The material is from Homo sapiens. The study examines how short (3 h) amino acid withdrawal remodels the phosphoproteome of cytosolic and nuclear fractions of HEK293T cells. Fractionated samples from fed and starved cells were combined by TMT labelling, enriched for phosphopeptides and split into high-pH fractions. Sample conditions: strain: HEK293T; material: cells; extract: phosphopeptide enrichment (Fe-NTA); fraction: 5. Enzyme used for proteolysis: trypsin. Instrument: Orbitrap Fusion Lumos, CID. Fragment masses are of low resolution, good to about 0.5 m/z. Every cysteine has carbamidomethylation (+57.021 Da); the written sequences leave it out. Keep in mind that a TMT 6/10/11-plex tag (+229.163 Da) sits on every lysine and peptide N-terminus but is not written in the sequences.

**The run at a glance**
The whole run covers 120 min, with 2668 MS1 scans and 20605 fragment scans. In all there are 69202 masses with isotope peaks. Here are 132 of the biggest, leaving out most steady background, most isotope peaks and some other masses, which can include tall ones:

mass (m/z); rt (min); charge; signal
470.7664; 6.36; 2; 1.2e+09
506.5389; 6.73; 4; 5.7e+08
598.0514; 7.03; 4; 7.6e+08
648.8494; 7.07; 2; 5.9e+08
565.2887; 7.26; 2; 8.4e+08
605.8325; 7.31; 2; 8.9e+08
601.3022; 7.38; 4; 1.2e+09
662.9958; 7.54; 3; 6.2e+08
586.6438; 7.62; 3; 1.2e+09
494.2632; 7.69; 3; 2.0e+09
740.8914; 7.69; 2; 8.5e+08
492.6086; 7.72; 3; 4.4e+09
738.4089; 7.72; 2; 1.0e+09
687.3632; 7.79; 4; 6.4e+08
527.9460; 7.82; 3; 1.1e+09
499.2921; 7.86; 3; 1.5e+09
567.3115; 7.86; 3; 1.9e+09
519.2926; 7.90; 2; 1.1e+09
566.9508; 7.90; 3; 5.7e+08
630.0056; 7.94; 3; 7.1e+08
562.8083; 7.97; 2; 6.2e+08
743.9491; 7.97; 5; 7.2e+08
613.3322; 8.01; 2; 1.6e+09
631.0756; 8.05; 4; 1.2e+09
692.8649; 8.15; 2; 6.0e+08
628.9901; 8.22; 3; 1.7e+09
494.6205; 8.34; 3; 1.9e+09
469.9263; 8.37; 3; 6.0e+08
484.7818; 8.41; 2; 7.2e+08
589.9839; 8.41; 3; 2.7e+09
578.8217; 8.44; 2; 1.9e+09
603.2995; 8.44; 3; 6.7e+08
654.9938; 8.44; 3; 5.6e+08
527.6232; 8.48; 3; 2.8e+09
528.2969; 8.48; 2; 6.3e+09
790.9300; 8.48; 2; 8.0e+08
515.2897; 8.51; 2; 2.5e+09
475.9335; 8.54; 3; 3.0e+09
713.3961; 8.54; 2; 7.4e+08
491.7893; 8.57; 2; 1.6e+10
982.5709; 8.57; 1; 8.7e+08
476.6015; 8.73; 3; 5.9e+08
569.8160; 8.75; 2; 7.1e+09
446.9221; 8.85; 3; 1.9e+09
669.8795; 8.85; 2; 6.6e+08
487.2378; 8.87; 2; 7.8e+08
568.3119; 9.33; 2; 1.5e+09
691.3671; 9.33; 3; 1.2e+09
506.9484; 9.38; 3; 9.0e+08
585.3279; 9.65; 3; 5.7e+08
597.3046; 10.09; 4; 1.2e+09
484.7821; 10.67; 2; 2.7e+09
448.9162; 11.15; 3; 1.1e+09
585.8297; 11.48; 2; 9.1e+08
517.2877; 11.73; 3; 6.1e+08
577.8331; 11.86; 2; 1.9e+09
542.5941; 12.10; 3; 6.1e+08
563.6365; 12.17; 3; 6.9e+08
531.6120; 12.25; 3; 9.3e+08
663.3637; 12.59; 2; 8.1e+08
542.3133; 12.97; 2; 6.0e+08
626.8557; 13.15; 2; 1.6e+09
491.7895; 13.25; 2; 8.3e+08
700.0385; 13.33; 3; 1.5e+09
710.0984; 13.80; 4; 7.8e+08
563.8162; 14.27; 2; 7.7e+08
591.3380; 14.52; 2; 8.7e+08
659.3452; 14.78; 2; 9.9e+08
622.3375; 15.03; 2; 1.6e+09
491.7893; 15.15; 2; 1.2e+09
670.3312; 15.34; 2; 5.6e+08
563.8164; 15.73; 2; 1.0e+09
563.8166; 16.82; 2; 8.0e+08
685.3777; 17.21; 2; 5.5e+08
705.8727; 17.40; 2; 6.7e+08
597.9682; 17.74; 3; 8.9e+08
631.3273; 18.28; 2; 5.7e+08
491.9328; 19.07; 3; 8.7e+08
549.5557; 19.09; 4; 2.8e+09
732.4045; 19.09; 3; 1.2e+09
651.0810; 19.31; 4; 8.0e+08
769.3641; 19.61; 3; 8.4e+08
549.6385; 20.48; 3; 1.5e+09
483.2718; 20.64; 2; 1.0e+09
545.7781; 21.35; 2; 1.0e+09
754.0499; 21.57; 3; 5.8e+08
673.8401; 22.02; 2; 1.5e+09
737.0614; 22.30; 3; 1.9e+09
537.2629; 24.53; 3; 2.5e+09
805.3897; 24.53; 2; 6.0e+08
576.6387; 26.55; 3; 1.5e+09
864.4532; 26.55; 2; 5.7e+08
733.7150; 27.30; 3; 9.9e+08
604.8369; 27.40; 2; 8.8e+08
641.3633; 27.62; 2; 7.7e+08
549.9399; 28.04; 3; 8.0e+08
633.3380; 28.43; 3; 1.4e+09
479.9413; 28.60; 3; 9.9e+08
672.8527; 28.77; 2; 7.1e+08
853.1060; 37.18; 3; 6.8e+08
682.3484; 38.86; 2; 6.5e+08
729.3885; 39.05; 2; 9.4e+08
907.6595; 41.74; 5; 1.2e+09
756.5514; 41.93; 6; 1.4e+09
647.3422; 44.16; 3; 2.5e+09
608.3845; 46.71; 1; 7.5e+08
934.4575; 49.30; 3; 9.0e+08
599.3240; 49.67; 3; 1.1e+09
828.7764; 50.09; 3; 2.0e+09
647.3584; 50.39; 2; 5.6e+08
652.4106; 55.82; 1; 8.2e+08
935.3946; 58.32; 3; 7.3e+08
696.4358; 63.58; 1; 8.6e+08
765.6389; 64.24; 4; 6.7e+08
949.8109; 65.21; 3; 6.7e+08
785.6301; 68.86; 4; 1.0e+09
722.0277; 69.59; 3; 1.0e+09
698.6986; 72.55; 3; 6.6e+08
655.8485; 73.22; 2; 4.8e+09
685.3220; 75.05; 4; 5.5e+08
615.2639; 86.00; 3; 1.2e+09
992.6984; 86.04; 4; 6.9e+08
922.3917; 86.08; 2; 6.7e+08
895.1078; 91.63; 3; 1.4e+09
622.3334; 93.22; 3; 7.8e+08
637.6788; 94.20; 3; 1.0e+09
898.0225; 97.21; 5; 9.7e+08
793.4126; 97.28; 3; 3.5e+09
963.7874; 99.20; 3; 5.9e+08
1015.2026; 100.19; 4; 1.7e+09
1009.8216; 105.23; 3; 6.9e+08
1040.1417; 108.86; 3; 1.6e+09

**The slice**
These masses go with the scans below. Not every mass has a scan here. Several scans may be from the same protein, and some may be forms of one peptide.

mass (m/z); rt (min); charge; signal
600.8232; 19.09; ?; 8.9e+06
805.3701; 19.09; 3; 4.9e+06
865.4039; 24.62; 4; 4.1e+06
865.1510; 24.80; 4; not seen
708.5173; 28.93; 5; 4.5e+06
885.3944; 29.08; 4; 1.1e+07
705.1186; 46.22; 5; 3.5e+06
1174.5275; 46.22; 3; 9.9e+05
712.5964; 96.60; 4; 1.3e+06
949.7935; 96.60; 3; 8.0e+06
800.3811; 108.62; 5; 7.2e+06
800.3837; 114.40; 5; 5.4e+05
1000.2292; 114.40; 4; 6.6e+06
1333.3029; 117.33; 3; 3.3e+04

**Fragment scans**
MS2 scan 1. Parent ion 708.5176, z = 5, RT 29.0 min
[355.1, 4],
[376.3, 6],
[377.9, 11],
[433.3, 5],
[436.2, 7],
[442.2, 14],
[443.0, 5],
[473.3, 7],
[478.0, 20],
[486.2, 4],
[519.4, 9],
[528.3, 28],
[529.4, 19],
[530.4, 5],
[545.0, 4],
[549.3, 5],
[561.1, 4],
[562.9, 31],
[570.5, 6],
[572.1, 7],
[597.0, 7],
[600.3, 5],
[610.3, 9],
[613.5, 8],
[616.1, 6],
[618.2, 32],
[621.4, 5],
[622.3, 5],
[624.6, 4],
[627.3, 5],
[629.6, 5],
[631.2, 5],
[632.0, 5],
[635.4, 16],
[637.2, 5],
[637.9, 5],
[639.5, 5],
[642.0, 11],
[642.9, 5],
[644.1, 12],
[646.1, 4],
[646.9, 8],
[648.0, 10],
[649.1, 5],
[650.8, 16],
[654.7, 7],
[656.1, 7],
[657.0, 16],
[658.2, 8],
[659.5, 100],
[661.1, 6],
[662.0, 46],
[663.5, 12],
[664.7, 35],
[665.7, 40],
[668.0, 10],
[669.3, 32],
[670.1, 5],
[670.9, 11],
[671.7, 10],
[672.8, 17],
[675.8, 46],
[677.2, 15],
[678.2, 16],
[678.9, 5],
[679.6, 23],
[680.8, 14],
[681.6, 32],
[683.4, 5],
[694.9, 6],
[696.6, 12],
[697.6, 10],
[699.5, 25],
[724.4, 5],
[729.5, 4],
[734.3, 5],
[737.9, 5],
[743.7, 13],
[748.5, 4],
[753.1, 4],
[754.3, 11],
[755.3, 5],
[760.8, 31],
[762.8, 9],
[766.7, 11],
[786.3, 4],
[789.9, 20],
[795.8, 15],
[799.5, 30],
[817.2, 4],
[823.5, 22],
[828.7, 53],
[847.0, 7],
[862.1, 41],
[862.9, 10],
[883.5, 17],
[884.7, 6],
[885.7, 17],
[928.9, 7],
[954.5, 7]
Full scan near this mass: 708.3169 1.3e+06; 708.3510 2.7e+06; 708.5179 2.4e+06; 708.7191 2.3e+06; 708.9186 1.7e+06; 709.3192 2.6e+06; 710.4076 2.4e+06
Fragment annotation:
- 376.3: y1 +K
- 823.5: y13^2
- 664.7: y16^3 +EES
- 828.7: y20^3
- 862.1: y21^3 +T
- 683.4: b5
- 754.3: b6 +A
- 883.5: b7 +E
- 954.5: b8 +A
- 610.3: y3-NH3
- 789.9: b14-H3PO4^2
- 755.3: b6 iso1
- 884.7: b7 iso1
Proposed sequence: VAEPGAEATS(ph)S(ph)TGEESGSEHPPAVPM(ox)HNK isolated at M+1
Match confidence: outside chance
Other contenders: VAEPGAEATS(ph)STGEES(ph)GSEHPPAVPM(ox)HNK isolated at M+1 (outside chance); VAEPGAEATSS(ph)TGEES(ph)GSEHPPAVPM(ox)HNK isolated at M+1 (outside chance); VAEPGAEATSSTGEES(ph)GS(ph)EHPPAVPM(ox)HNK isolated at M+1 (outside chance)
From: Ribosomal RNA processing protein 1 homolog B (RRP1B, Q14684), if the peptide is right

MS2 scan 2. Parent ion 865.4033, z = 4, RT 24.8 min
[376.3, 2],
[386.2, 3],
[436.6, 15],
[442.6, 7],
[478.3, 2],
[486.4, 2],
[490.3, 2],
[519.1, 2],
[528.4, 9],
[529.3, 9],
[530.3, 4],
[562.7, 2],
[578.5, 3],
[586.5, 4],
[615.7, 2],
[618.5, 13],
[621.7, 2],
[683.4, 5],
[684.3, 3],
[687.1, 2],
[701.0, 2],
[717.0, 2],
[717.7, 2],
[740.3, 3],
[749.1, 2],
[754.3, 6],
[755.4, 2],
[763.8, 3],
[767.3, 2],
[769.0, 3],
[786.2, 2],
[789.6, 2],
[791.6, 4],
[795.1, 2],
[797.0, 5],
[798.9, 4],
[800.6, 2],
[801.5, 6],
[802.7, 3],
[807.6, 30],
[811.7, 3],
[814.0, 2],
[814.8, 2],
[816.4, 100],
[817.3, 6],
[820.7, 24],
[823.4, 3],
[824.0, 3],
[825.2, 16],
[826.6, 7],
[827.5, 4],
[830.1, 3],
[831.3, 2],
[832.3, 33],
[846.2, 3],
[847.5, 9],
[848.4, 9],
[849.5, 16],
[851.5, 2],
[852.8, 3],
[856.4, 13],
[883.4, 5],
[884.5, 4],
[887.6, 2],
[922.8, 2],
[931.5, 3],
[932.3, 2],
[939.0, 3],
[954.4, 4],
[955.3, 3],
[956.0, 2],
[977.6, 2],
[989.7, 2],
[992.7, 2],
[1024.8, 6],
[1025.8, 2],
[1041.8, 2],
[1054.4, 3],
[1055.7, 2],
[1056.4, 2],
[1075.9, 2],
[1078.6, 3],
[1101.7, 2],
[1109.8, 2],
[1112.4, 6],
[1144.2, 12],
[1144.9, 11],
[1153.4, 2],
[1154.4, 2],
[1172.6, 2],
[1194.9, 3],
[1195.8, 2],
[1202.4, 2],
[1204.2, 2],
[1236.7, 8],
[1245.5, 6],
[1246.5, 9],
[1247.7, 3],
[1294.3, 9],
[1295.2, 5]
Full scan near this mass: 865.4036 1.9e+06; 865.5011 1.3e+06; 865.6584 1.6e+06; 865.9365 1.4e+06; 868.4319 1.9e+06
Fragment annotation:
- 376.3: y1 +K
- 436.6: y5^2
- 618.5: y9^2
- 931.5: y15^2
- 683.4: b5
- 754.3: b6 +A
- 883.4: b7 +E
- 954.4: b8 +A
- 528.4: b9^2 +T
- 1294.3: b24^2
- 755.4: b6 iso1
- 955.3: b8 iso1
Proposed sequence: VAEPGAEATS(ph)STGEESGSEHPPAVPM(ox)HNK isolated at M+1
Match confidence: uncertain
Other contenders: VAEPGAEATSS(ph)TGEESGSEHPPAVPM(ox)HNK isolated at M+1 (outside chance); VAEPGAEATSST(ph)GEESGSEHPPAVPM(ox)HNK isolated at M+1 (outside chance)
From: Ribosomal RNA processing protein 1 homolog B (RRP1B, Q14684)

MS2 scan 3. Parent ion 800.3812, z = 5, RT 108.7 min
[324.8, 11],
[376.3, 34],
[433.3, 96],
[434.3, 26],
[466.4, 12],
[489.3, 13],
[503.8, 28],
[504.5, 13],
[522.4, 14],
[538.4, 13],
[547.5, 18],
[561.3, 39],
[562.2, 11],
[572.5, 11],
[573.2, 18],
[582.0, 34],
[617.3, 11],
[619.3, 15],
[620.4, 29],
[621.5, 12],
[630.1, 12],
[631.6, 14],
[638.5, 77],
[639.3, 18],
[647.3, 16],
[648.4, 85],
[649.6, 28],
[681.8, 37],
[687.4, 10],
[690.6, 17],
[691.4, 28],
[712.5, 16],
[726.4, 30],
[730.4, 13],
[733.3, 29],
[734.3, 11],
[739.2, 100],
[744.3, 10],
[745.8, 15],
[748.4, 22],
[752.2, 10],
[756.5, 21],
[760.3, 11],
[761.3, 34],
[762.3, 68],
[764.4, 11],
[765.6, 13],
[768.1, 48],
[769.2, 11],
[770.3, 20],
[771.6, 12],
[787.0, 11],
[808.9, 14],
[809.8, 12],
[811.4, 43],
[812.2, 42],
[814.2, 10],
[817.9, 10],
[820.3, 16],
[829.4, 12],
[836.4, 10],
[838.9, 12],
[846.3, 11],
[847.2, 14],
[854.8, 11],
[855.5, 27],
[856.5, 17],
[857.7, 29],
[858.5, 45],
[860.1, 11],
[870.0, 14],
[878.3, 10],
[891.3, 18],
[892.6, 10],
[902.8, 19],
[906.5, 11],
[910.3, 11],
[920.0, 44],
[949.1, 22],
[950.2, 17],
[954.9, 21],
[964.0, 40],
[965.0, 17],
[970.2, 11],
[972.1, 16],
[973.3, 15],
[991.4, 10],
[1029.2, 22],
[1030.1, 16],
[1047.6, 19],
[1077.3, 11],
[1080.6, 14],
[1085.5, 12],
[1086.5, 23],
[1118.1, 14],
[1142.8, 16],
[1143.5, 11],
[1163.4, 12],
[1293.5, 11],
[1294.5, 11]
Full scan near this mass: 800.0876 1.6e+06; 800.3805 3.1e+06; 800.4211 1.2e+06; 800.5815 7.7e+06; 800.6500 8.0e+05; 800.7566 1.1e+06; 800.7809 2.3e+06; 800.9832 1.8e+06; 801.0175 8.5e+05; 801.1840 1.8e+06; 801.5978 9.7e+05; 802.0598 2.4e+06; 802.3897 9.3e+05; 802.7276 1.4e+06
Fragment annotation:
- 376.3: y1 +K
- 433.3: y2 +G
- 561.3: y3 +Q
- 648.4: y4 +S
- 761.3: y5 +L
- 620.4: b3 +FQD
- 733.3: b4 +L
- 820.3: b5 +S
- 1293.5: b10
- 964.0: b16^2
- 1142.8: b19^2 +EDI
- 434.3: y2 iso1
- 562.2: y3 iso1
- 621.5: b3 iso1
- 734.3: b4 iso1
Proposed sequence: FQDLSEGSSISQLSFAEDIS(ph)ADEDDQILSQGK
Match confidence: favoured
Other contenders: FQDLSEGSSISQLS(ph)FAEDISADEDDQILSQGK (outside chance); FQDLSEGSSIS(ph)QLSFAEDISADEDDQILSQGK (outside chance)
From: Ribosomal RNA processing protein 1 homolog B (RRP1B, Q14684)

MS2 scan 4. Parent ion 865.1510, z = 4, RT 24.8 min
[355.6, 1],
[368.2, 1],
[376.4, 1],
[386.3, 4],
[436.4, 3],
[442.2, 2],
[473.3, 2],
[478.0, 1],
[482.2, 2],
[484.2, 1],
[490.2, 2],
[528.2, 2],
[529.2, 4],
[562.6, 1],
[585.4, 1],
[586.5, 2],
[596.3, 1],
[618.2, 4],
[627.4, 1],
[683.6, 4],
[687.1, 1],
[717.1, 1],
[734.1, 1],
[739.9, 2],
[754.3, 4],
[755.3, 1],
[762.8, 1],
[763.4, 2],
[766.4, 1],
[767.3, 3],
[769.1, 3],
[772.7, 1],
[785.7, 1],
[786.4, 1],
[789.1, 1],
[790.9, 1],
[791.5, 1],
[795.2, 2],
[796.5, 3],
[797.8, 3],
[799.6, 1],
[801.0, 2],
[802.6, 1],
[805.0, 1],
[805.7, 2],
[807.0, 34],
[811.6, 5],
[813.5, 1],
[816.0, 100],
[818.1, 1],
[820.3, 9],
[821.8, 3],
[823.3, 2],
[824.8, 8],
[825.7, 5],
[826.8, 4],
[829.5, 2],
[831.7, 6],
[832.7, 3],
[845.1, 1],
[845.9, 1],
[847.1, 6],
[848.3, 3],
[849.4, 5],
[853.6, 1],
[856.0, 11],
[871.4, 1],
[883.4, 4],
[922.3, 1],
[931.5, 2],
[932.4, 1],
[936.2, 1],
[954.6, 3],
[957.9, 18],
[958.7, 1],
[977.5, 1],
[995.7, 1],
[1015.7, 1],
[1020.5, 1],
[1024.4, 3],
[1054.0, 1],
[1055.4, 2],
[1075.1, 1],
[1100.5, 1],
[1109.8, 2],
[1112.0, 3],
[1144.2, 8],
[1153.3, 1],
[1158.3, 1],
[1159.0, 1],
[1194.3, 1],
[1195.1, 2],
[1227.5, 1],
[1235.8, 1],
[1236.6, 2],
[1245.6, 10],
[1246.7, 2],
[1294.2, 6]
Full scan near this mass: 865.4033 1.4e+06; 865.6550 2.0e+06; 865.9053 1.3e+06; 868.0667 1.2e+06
Fragment annotation:
- 618.2: y9^2
- 529.2: b3 +VAE
- 754.3: b6 +PGA
- 883.4: b7 +E
- 954.6: b8 +A
- 1055.4: b9 +T
- 1245.6: b24-H3PO4^2
- 755.3: b6 iso1
Proposed sequence: VAEPGAEATSS(ph)TGEESGSEHPPAVPM(ox)HNK
Match confidence: outside chance
Other contenders: VAEPGAEATS(ph)STGEESGSEHPPAVPM(ox)HNK (outside chance); VAEPGAEATSSTGEESGS(ph)EHPPAVPM(ox)HNK (outside chance); VAEPGAEATSST(ph)GEESGSEHPPAVPM(ox)HNK (outside chance)
From: Ribosomal RNA processing protein 1 homolog B (RRP1B, Q14684)

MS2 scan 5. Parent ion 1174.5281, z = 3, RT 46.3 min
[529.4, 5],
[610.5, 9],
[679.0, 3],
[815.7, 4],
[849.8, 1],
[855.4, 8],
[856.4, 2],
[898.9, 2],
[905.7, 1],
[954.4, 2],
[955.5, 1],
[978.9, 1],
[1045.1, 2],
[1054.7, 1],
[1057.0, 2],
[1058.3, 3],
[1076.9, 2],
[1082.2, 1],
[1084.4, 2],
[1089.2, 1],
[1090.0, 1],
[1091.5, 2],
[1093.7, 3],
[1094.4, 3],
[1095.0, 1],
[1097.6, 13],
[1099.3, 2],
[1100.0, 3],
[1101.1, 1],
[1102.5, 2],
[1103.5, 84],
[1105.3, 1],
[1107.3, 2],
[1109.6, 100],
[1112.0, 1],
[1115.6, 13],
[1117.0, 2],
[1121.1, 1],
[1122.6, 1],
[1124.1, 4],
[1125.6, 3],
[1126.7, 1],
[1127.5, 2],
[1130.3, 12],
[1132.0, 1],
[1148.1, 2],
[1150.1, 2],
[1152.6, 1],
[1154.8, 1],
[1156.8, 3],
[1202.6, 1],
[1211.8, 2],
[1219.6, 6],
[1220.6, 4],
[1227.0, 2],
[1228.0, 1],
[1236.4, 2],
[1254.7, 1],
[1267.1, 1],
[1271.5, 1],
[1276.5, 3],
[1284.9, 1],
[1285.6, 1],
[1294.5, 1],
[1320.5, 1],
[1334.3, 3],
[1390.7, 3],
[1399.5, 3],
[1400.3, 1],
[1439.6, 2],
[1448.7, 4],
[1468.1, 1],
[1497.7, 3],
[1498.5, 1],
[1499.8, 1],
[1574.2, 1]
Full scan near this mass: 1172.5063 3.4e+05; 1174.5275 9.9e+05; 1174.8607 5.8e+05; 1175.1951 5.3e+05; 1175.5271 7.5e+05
Fragment annotation:
- 855.4: y5
- 1219.6: y9
- 610.5: y9^2
- 679.0: y10^2 +H
- 1107.3: y18^2
- 529.4: b3 +VAE
- 1058.3: y18-H3PO4^2
- 856.4: y5 iso1
- 1220.6: y9 iso1
Proposed sequence: VAEPGAEATS(ph)STGEES(ph)GSEHPPAVPMHNK
Match confidence: outside chance
Other contenders: VAEPGAEATSS(ph)TGEES(ph)GSEHPPAVPMHNK (outside chance); VAEPGAEAT(ph)SSTGEES(ph)GSEHPPAVPMHNK (outside chance); VAEPGAEATS(ph)STGEESGS(ph)EHPPAVPMHNK (outside chance)
From: Ribosomal RNA processing protein 1 homolog B (RRP1B, Q14684), if the peptide is right

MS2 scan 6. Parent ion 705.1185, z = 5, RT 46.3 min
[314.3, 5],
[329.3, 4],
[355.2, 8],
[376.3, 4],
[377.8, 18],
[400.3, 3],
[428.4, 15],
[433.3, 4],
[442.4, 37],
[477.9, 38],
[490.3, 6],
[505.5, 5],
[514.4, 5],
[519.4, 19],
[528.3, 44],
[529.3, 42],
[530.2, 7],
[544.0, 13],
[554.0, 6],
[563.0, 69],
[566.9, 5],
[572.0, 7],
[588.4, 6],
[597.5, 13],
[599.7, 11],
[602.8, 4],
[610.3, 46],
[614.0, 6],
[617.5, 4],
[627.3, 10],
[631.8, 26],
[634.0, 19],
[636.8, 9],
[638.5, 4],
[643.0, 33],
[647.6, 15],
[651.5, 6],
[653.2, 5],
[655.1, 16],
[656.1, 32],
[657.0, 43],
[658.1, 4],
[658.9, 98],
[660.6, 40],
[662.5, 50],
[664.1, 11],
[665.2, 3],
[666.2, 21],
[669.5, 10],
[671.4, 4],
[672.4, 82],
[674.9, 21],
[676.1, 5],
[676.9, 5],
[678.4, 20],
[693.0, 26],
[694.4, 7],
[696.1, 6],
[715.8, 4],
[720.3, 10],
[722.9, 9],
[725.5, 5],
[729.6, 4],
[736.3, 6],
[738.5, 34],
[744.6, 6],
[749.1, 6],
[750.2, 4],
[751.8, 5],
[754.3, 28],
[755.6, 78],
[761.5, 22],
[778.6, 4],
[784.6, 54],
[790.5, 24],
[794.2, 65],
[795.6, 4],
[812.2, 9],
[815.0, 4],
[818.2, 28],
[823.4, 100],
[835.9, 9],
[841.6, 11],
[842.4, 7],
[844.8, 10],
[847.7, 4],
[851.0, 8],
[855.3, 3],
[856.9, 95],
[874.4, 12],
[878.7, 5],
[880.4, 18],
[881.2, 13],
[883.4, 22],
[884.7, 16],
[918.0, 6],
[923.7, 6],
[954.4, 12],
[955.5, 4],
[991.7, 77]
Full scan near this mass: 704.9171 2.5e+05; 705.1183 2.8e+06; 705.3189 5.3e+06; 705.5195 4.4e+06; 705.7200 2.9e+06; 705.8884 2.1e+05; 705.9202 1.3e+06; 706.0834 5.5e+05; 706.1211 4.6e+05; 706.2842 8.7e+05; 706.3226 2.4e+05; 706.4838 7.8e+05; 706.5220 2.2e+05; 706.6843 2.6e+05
Fragment annotation:
- 376.3: y1 +K
- 490.3: y2 +N
- 627.3: y3 +H
- 428.4: y5^2 +PM
- 669.5: y15^3
- 794.2: y19^3
- 856.9: y21^3 +TS
- 329.3: b1 +V
- 400.3: b2 +A
- 754.3: b6
- 883.4: b7 +E
- 823.4: b15^2
- 477.9: y6^2 or b8^2
- 954.4: b8 or y6
Proposed sequence: VAEPGAEATSSTGEES(ph)GS(ph)EHPPAVPMHNK
Match confidence: outside chance
Other contenders: VAEPGAEATSS(ph)TGEES(ph)GSEHPPAVPMHNK (outside chance); VAEPGAEATS(ph)STGEES(ph)GSEHPPAVPMHNK (outside chance); VAEPGAEATSS(ph)TGEESGS(ph)EHPPAVPMHNK (outside chance)
From: Ribosomal RNA processing protein 1 homolog B (RRP1B, Q14684), if the peptide is right

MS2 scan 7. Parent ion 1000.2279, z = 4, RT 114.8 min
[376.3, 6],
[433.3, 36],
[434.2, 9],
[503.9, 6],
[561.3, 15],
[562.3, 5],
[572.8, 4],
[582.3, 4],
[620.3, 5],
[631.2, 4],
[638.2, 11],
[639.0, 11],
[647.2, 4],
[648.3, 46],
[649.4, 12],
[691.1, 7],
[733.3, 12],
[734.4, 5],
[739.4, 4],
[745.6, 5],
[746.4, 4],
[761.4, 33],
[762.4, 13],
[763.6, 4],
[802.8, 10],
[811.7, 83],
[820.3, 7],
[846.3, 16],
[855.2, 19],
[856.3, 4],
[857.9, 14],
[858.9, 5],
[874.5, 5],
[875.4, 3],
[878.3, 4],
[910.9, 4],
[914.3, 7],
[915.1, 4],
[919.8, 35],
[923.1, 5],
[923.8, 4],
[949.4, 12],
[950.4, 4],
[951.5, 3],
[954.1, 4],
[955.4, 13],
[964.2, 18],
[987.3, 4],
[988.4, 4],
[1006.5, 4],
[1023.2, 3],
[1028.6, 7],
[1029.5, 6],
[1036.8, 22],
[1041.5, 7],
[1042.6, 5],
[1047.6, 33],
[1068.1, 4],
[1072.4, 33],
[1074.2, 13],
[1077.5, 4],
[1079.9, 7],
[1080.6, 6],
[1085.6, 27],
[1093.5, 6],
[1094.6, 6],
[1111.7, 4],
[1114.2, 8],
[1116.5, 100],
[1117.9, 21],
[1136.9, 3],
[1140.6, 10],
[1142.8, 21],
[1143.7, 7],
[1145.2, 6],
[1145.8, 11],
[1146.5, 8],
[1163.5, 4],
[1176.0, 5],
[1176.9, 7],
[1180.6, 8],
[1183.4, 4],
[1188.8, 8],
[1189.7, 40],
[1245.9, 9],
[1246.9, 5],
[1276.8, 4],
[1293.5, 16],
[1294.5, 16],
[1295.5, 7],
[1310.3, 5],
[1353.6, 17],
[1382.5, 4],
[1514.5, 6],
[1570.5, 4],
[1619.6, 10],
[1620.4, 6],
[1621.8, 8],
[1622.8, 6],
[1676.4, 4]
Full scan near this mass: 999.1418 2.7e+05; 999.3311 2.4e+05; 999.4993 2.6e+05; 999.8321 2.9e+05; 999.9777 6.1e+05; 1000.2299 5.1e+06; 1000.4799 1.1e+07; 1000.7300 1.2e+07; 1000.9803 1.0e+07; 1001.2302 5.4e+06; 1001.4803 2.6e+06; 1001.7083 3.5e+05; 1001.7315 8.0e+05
Fragment annotation:
- 376.3: y1 +K
- 433.3: y2 +G
- 561.3: y3 +Q
- 648.3: y4 +S
- 761.4: y5 +L
- 874.5: y6 +I
- 857.9: y13^2
- 1036.8: y16^2 +EDI
- 1072.4: y17^2 +A
- 1145.8: y18^2 +F
- 1245.9: y20^2 +LS
- 1353.6: y22^2 +SQ
- 620.3: b3 +FQD
- 733.3: b4 +L
- 820.3: b5 +S
- 949.4: b6 +E
- 1006.5: b7 +G
- 1093.5: b8 +S
- 1180.6: b9 +S
- 1293.5: b10 +I
- 1621.8: b13 +SQL
- 811.7: b13^2
- 964.2: b16^2 +SFA
- 1142.8: b19^2 +EDI
- 1619.6: b27^2
- 923.1: y15-H3PO4^2
- 1023.2: y17-H3PO4^2
- 988.4: b7-H2O
- 434.2: y2 iso1
- 562.3: y3 iso1
- 649.4: y4 iso1
- 734.4: b4 iso1
- 762.4: y5 iso1
- 875.4: y6 iso1
- 950.4: b6 iso1
- 1294.5: b10 iso1
- 1622.8: b13 iso1
Proposed sequence: FQDLSEGSSISQLSFAEDIS(ph)ADEDDQILSQGK
Match confidence: secure
From: Ribosomal RNA processing protein 1 homolog B (RRP1B, Q14684)

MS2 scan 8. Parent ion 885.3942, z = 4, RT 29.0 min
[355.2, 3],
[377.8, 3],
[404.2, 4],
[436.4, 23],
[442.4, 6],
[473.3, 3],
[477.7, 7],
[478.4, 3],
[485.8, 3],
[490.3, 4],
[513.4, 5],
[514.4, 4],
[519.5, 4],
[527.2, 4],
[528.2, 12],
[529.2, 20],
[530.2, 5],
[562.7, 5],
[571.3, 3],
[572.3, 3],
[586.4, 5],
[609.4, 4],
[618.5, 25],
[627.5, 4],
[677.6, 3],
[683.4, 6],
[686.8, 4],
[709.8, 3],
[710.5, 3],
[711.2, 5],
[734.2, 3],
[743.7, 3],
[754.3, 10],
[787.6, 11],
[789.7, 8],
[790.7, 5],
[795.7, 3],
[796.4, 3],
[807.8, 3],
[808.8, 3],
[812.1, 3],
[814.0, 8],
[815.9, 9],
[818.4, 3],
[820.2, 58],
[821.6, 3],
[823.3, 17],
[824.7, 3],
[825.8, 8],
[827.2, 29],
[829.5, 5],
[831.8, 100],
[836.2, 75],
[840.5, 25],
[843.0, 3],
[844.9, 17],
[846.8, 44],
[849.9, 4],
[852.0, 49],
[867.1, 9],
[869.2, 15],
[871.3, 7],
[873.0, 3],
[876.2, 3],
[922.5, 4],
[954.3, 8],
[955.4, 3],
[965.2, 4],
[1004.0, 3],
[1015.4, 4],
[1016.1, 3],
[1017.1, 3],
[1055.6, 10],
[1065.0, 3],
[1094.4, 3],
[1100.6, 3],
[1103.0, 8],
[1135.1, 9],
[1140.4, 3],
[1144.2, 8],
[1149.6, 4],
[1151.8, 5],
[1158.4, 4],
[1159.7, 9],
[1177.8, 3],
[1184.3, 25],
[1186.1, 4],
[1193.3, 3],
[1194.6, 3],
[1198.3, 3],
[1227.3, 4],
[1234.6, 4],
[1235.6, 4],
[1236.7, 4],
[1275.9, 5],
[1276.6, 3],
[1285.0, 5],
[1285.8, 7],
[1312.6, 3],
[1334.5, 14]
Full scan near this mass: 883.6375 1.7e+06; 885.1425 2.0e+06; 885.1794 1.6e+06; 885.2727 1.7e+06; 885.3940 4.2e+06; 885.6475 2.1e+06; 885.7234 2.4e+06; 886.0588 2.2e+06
Fragment annotation:
- 490.3: y2 +NK
- 436.4: y5^2 +PM(ox)H
- 618.5: y9^2
- 823.3: y13^2
- 529.2: b3 +VAE
- 683.4: b5 +PG
- 754.3: b6 +A
- 954.3: b8 +EA
- 528.2: b9^2 +T
- 1334.5: b24^2
- 1312.6: b12-H3PO4
- 789.7: b14-H2O^2
- 1103.0: b20-H3PO4^2
- 1055.6: b9 or y17-H2O^2
- 530.2: b3 iso1
- 955.4: b8 iso1
Proposed sequence: VAEPGAEATS(ph)STGEES(ph)GSEHPPAVPM(ox)HNK isolated at M+1
Match confidence: outside chance
Other contenders: VAEPGAEATSS(ph)TGEES(ph)GSEHPPAVPM(ox)HNK isolated at M+1 (outside chance); VAEPGAEATSST(ph)GEES(ph)GSEHPPAVPM(ox)HNK isolated at M+1 (outside chance); VAEPGAEATS(ph)STGEESGS(ph)EHPPAVPM(ox)HNK isolated at M+1 (outside chance)
From: Ribosomal RNA processing protein 1 homolog B (RRP1B, Q14684), if the peptide is right

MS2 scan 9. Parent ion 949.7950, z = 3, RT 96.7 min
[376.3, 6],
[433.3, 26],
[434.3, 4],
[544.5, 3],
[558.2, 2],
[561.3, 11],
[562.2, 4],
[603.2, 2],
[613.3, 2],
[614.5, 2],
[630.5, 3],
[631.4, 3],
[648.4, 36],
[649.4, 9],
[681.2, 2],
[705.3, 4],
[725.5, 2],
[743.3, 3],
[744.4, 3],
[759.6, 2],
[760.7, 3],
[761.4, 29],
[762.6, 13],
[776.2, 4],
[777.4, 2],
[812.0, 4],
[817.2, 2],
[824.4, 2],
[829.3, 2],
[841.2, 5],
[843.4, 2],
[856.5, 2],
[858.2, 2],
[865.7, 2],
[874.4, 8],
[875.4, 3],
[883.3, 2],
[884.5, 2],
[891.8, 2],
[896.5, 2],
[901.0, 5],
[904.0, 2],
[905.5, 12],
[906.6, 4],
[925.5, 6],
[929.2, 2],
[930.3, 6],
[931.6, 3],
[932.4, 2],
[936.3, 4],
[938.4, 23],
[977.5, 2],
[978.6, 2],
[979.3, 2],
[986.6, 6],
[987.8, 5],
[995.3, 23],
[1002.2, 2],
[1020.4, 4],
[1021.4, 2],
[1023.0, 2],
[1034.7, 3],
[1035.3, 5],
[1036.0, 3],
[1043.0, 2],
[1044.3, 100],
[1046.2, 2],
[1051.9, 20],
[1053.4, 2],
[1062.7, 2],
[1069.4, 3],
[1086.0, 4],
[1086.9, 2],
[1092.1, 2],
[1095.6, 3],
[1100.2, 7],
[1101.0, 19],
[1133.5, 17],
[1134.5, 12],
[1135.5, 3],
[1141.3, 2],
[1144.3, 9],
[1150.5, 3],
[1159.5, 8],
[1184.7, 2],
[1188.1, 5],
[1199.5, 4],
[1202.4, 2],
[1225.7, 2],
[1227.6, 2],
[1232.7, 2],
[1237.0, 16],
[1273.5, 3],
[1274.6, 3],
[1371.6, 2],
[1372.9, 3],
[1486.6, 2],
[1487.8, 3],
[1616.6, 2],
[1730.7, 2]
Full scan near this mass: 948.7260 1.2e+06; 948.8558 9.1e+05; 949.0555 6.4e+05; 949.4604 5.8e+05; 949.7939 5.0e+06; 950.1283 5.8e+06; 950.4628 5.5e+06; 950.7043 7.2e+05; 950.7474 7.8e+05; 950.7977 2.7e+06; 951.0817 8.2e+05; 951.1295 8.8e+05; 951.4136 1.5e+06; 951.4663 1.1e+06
Compared with scan 7, this peptide measures about 1150.52 Da lighter. Recurring here: that scan's y1, y2, y3, y4 and y5. Moved by the same mass, divided by the ion's charge: that scan's b27^2 to 1044.3 (b16^2 here).
Fragment annotation:
- 376.3: y1 +K
- 433.3: y2 +G
- 561.3: y3 +Q
- 648.4: y4 +S
- 761.4: y5 +L
- 681.2: y10^2
- 705.3: b4
- 905.5: b6 +AE
- 1020.4: b7 +D
- 1133.5: b8 +I
- 1371.6: b10 +S(ph)A
- 1486.6: b11 +D
- 1730.7: b13 +ED
- 1044.3: b16^2 +DQI
- 1144.3: b18^2 +LS
- 856.5: y6-H2O
- 938.4: b15-H3PO4^2
- 995.3: b16-H3PO4^2
- 1051.9: b17-H3PO4^2
- 1227.6: b20-H2O^2
- 434.3: y2 iso1
- 562.2: y3 iso1
- 649.4: y4 iso1
- 762.6: y5 iso1
- 906.6: b6 iso1
- 1021.4: b7 iso1
- 1134.5: b8 iso1
Proposed sequence: QLSFAEDIS(ph)ADEDDQILSQGK
Match confidence: secure
From: Ribosomal RNA processing protein 1 homolog B (RRP1B, Q14684)

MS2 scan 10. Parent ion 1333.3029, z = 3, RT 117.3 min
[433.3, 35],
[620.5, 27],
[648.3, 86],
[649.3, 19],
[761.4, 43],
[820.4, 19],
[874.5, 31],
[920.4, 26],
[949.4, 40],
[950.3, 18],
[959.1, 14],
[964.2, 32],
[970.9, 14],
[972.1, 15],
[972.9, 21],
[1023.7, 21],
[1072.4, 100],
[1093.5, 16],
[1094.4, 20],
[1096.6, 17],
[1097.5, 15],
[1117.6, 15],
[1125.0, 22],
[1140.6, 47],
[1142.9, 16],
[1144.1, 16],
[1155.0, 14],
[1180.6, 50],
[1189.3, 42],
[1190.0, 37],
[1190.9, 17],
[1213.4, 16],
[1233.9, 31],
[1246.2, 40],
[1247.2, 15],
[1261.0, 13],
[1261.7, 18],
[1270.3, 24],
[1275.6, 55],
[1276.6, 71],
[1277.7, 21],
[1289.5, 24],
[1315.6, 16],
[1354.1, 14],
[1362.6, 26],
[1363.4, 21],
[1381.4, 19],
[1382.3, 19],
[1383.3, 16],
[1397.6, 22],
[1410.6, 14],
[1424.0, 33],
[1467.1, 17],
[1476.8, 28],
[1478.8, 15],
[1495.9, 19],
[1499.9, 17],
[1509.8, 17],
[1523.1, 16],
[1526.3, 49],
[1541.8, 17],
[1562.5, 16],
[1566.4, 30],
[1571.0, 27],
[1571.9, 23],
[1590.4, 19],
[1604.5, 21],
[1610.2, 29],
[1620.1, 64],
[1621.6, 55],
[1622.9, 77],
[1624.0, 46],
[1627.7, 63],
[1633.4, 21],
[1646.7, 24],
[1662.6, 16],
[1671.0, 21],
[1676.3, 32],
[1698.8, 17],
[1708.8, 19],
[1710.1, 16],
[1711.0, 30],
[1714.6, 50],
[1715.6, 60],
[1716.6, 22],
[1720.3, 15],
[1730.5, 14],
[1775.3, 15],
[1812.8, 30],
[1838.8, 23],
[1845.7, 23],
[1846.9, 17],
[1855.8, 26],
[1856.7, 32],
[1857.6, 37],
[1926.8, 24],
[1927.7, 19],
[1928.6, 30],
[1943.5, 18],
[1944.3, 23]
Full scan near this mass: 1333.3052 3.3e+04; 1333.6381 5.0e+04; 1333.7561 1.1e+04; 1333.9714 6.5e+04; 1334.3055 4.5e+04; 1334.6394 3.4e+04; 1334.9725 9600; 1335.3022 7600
Same neutral mass as scan 7, in a different charge state, but 2 min later. Shared peaks include scan 7's b13, b16^2, b19^2, y2, y4, y5, y6 and y17^2.
Fragment annotation:
- 433.3: y2 +GK
- 648.3: y4 +SQ
- 761.4: y5 +L
- 874.5: y6 +I
- 1117.6: y8 +DQ
- 1476.8: y11 +DED
- 1714.6: y13 +S(ph)A
- 972.1: y15^2 +DI
- 1072.4: y17^2 +AE
- 1189.3: y19^2 +SF
- 1633.4: y28^2
- 620.5: b3 +FQD
- 820.4: b5 +LS
- 949.4: b6 +E
- 1093.5: b8 +GS
- 1180.6: b9 +S
- 1621.6: b13
- 1708.8: b14 +S
- 1855.8: b15 +F
- 1926.8: b16 +A
- 964.2: b16^2
- 1142.9: b19^2 +EDI
- 1261.7: b21^2 +S(ph)A
- 1562.5: b26^2
- 1096.6: y18-H3PO4^2
- 1275.6: b10-H2O
- 1276.6: b10-NH3
- 1362.6: b11-H2O
- 1838.8: b15-NH3
- 1270.3: b22-H3PO4^2
- 1610.2: b27-H2O^2
- 649.3: y4 iso1
- 950.3: b6 iso1
- 1277.7: b10-NH3 iso1
- 1715.6: y13 iso1
- 1856.7: b15 iso1
- 1927.7: b16 iso1
Proposed sequence: FQDLSEGSSISQLSFAEDIS(ph)ADEDDQILSQGK
Match confidence: probable
From: Ribosomal RNA processing protein 1 homolog B (RRP1B, Q14684)

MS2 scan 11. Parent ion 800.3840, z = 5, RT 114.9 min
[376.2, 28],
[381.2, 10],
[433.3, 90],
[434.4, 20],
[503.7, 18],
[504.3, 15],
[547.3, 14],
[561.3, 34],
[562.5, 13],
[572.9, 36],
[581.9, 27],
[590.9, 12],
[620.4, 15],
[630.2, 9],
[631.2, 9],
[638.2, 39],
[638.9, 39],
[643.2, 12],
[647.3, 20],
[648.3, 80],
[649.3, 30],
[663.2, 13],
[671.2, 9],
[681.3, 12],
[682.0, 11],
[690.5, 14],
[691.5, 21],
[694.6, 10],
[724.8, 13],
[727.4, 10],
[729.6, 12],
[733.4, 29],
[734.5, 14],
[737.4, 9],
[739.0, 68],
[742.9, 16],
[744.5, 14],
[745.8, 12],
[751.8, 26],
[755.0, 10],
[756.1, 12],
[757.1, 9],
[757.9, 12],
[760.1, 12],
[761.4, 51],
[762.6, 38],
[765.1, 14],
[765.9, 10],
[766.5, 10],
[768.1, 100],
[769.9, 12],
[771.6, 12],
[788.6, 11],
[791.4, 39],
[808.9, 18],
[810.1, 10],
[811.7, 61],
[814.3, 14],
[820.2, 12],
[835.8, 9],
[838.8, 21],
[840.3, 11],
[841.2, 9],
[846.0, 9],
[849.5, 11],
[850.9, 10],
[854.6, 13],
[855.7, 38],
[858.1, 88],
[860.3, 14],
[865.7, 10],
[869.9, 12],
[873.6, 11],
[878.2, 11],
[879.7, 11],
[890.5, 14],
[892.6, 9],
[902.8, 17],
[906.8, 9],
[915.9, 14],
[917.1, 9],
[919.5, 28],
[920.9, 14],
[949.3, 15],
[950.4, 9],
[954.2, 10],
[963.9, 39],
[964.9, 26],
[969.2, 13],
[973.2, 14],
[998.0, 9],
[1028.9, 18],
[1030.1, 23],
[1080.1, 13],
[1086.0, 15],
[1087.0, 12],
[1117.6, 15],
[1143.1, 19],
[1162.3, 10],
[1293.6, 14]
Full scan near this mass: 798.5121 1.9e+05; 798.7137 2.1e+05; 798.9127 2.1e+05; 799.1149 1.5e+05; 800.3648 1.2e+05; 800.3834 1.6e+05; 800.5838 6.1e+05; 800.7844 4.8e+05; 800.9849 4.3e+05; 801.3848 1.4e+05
The same neutral mass as scan 7, at another charge and at about the same time. Shared peaks include scan 7's b10, b16^2, y1, y2, y3, y4, y5 and y13^2.
Fragment annotation:
- 376.2: y1 +K
- 433.3: y2 +G
- 561.3: y3 +Q
- 648.3: y4 +S
- 761.4: y5 +L
- 1117.6: y8 +DQI
- 739.0: y11^2 +DED
- 858.1: y13^2 +S(ph)A
- 620.4: b3 +FQD
- 733.4: b4 +L
- 1293.6: b10
- 963.9: b16^2
- 1086.0: b18^2 +ED
- 434.4: y2 iso1
- 562.5: y3 iso1
- 649.3: y4 iso1
- 734.5: b4 iso1
Proposed sequence: FQDLSEGSSISQLSFAEDIS(ph)ADEDDQILSQGK
Match confidence: favoured
Other contenders: FQDLSEGSSISQLS(ph)FAEDISADEDDQILSQGK (outside chance); FQDLSEGSSIS(ph)QLSFAEDISADEDDQILSQGK (outside chance)
From: Ribosomal RNA processing protein 1 homolog B (RRP1B, Q14684)

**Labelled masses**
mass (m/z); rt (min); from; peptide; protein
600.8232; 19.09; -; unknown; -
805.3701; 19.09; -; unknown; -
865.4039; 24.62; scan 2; VAEPGAEATS(ph)STGEESGSEHPPAVPM(ox)HNK isolated at M+1 (site uncertain); RRP1B
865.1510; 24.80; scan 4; VAEPGAEATSS(ph)TGEESGSEHPPAVPM(ox)HNK (site uncertain); RRP1B
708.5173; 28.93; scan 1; VAEPGAEATS(ph)S(ph)TGEESGSEHPPAVPM(ox)HNK isolated at M+1 (only a guess); RRP1B, if the peptide is right
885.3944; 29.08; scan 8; VAEPGAEATS(ph)STGEES(ph)GSEHPPAVPM(ox)HNK isolated at M+1 (only a guess); RRP1B, if the peptide is right
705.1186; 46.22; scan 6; VAEPGAEATSSTGEES(ph)GS(ph)EHPPAVPMHNK (only a guess); RRP1B, if the peptide is right
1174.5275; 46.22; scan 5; VAEPGAEATS(ph)STGEES(ph)GSEHPPAVPMHNK (only a guess); RRP1B, if the peptide is right
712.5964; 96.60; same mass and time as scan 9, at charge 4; QLSFAEDIS(ph)ADEDDQILSQGK; RRP1B
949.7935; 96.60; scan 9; QLSFAEDIS(ph)ADEDDQILSQGK; RRP1B
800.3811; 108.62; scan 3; FQDLSEGSSISQLSFAEDIS(ph)ADEDDQILSQGK (site uncertain); RRP1B
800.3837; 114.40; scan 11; FQDLSEGSSISQLSFAEDIS(ph)ADEDDQILSQGK (site uncertain); RRP1B
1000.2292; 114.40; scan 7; FQDLSEGSSISQLSFAEDIS(ph)ADEDDQILSQGK; RRP1B
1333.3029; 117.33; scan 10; FQDLSEGSSISQLSFAEDIS(ph)ADEDDQILSQGK; RRP1B

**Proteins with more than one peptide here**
- Scans 2, 3, 4, 7, 9, 10 and 11: 3 peptides of Ribosomal RNA processing protein 1 homolog B (RRP1B, Q14684). These scans cover residues 331-362 and 443-471 of its 758 residues. Scans 1, 5, 6 and 8 may belong here too.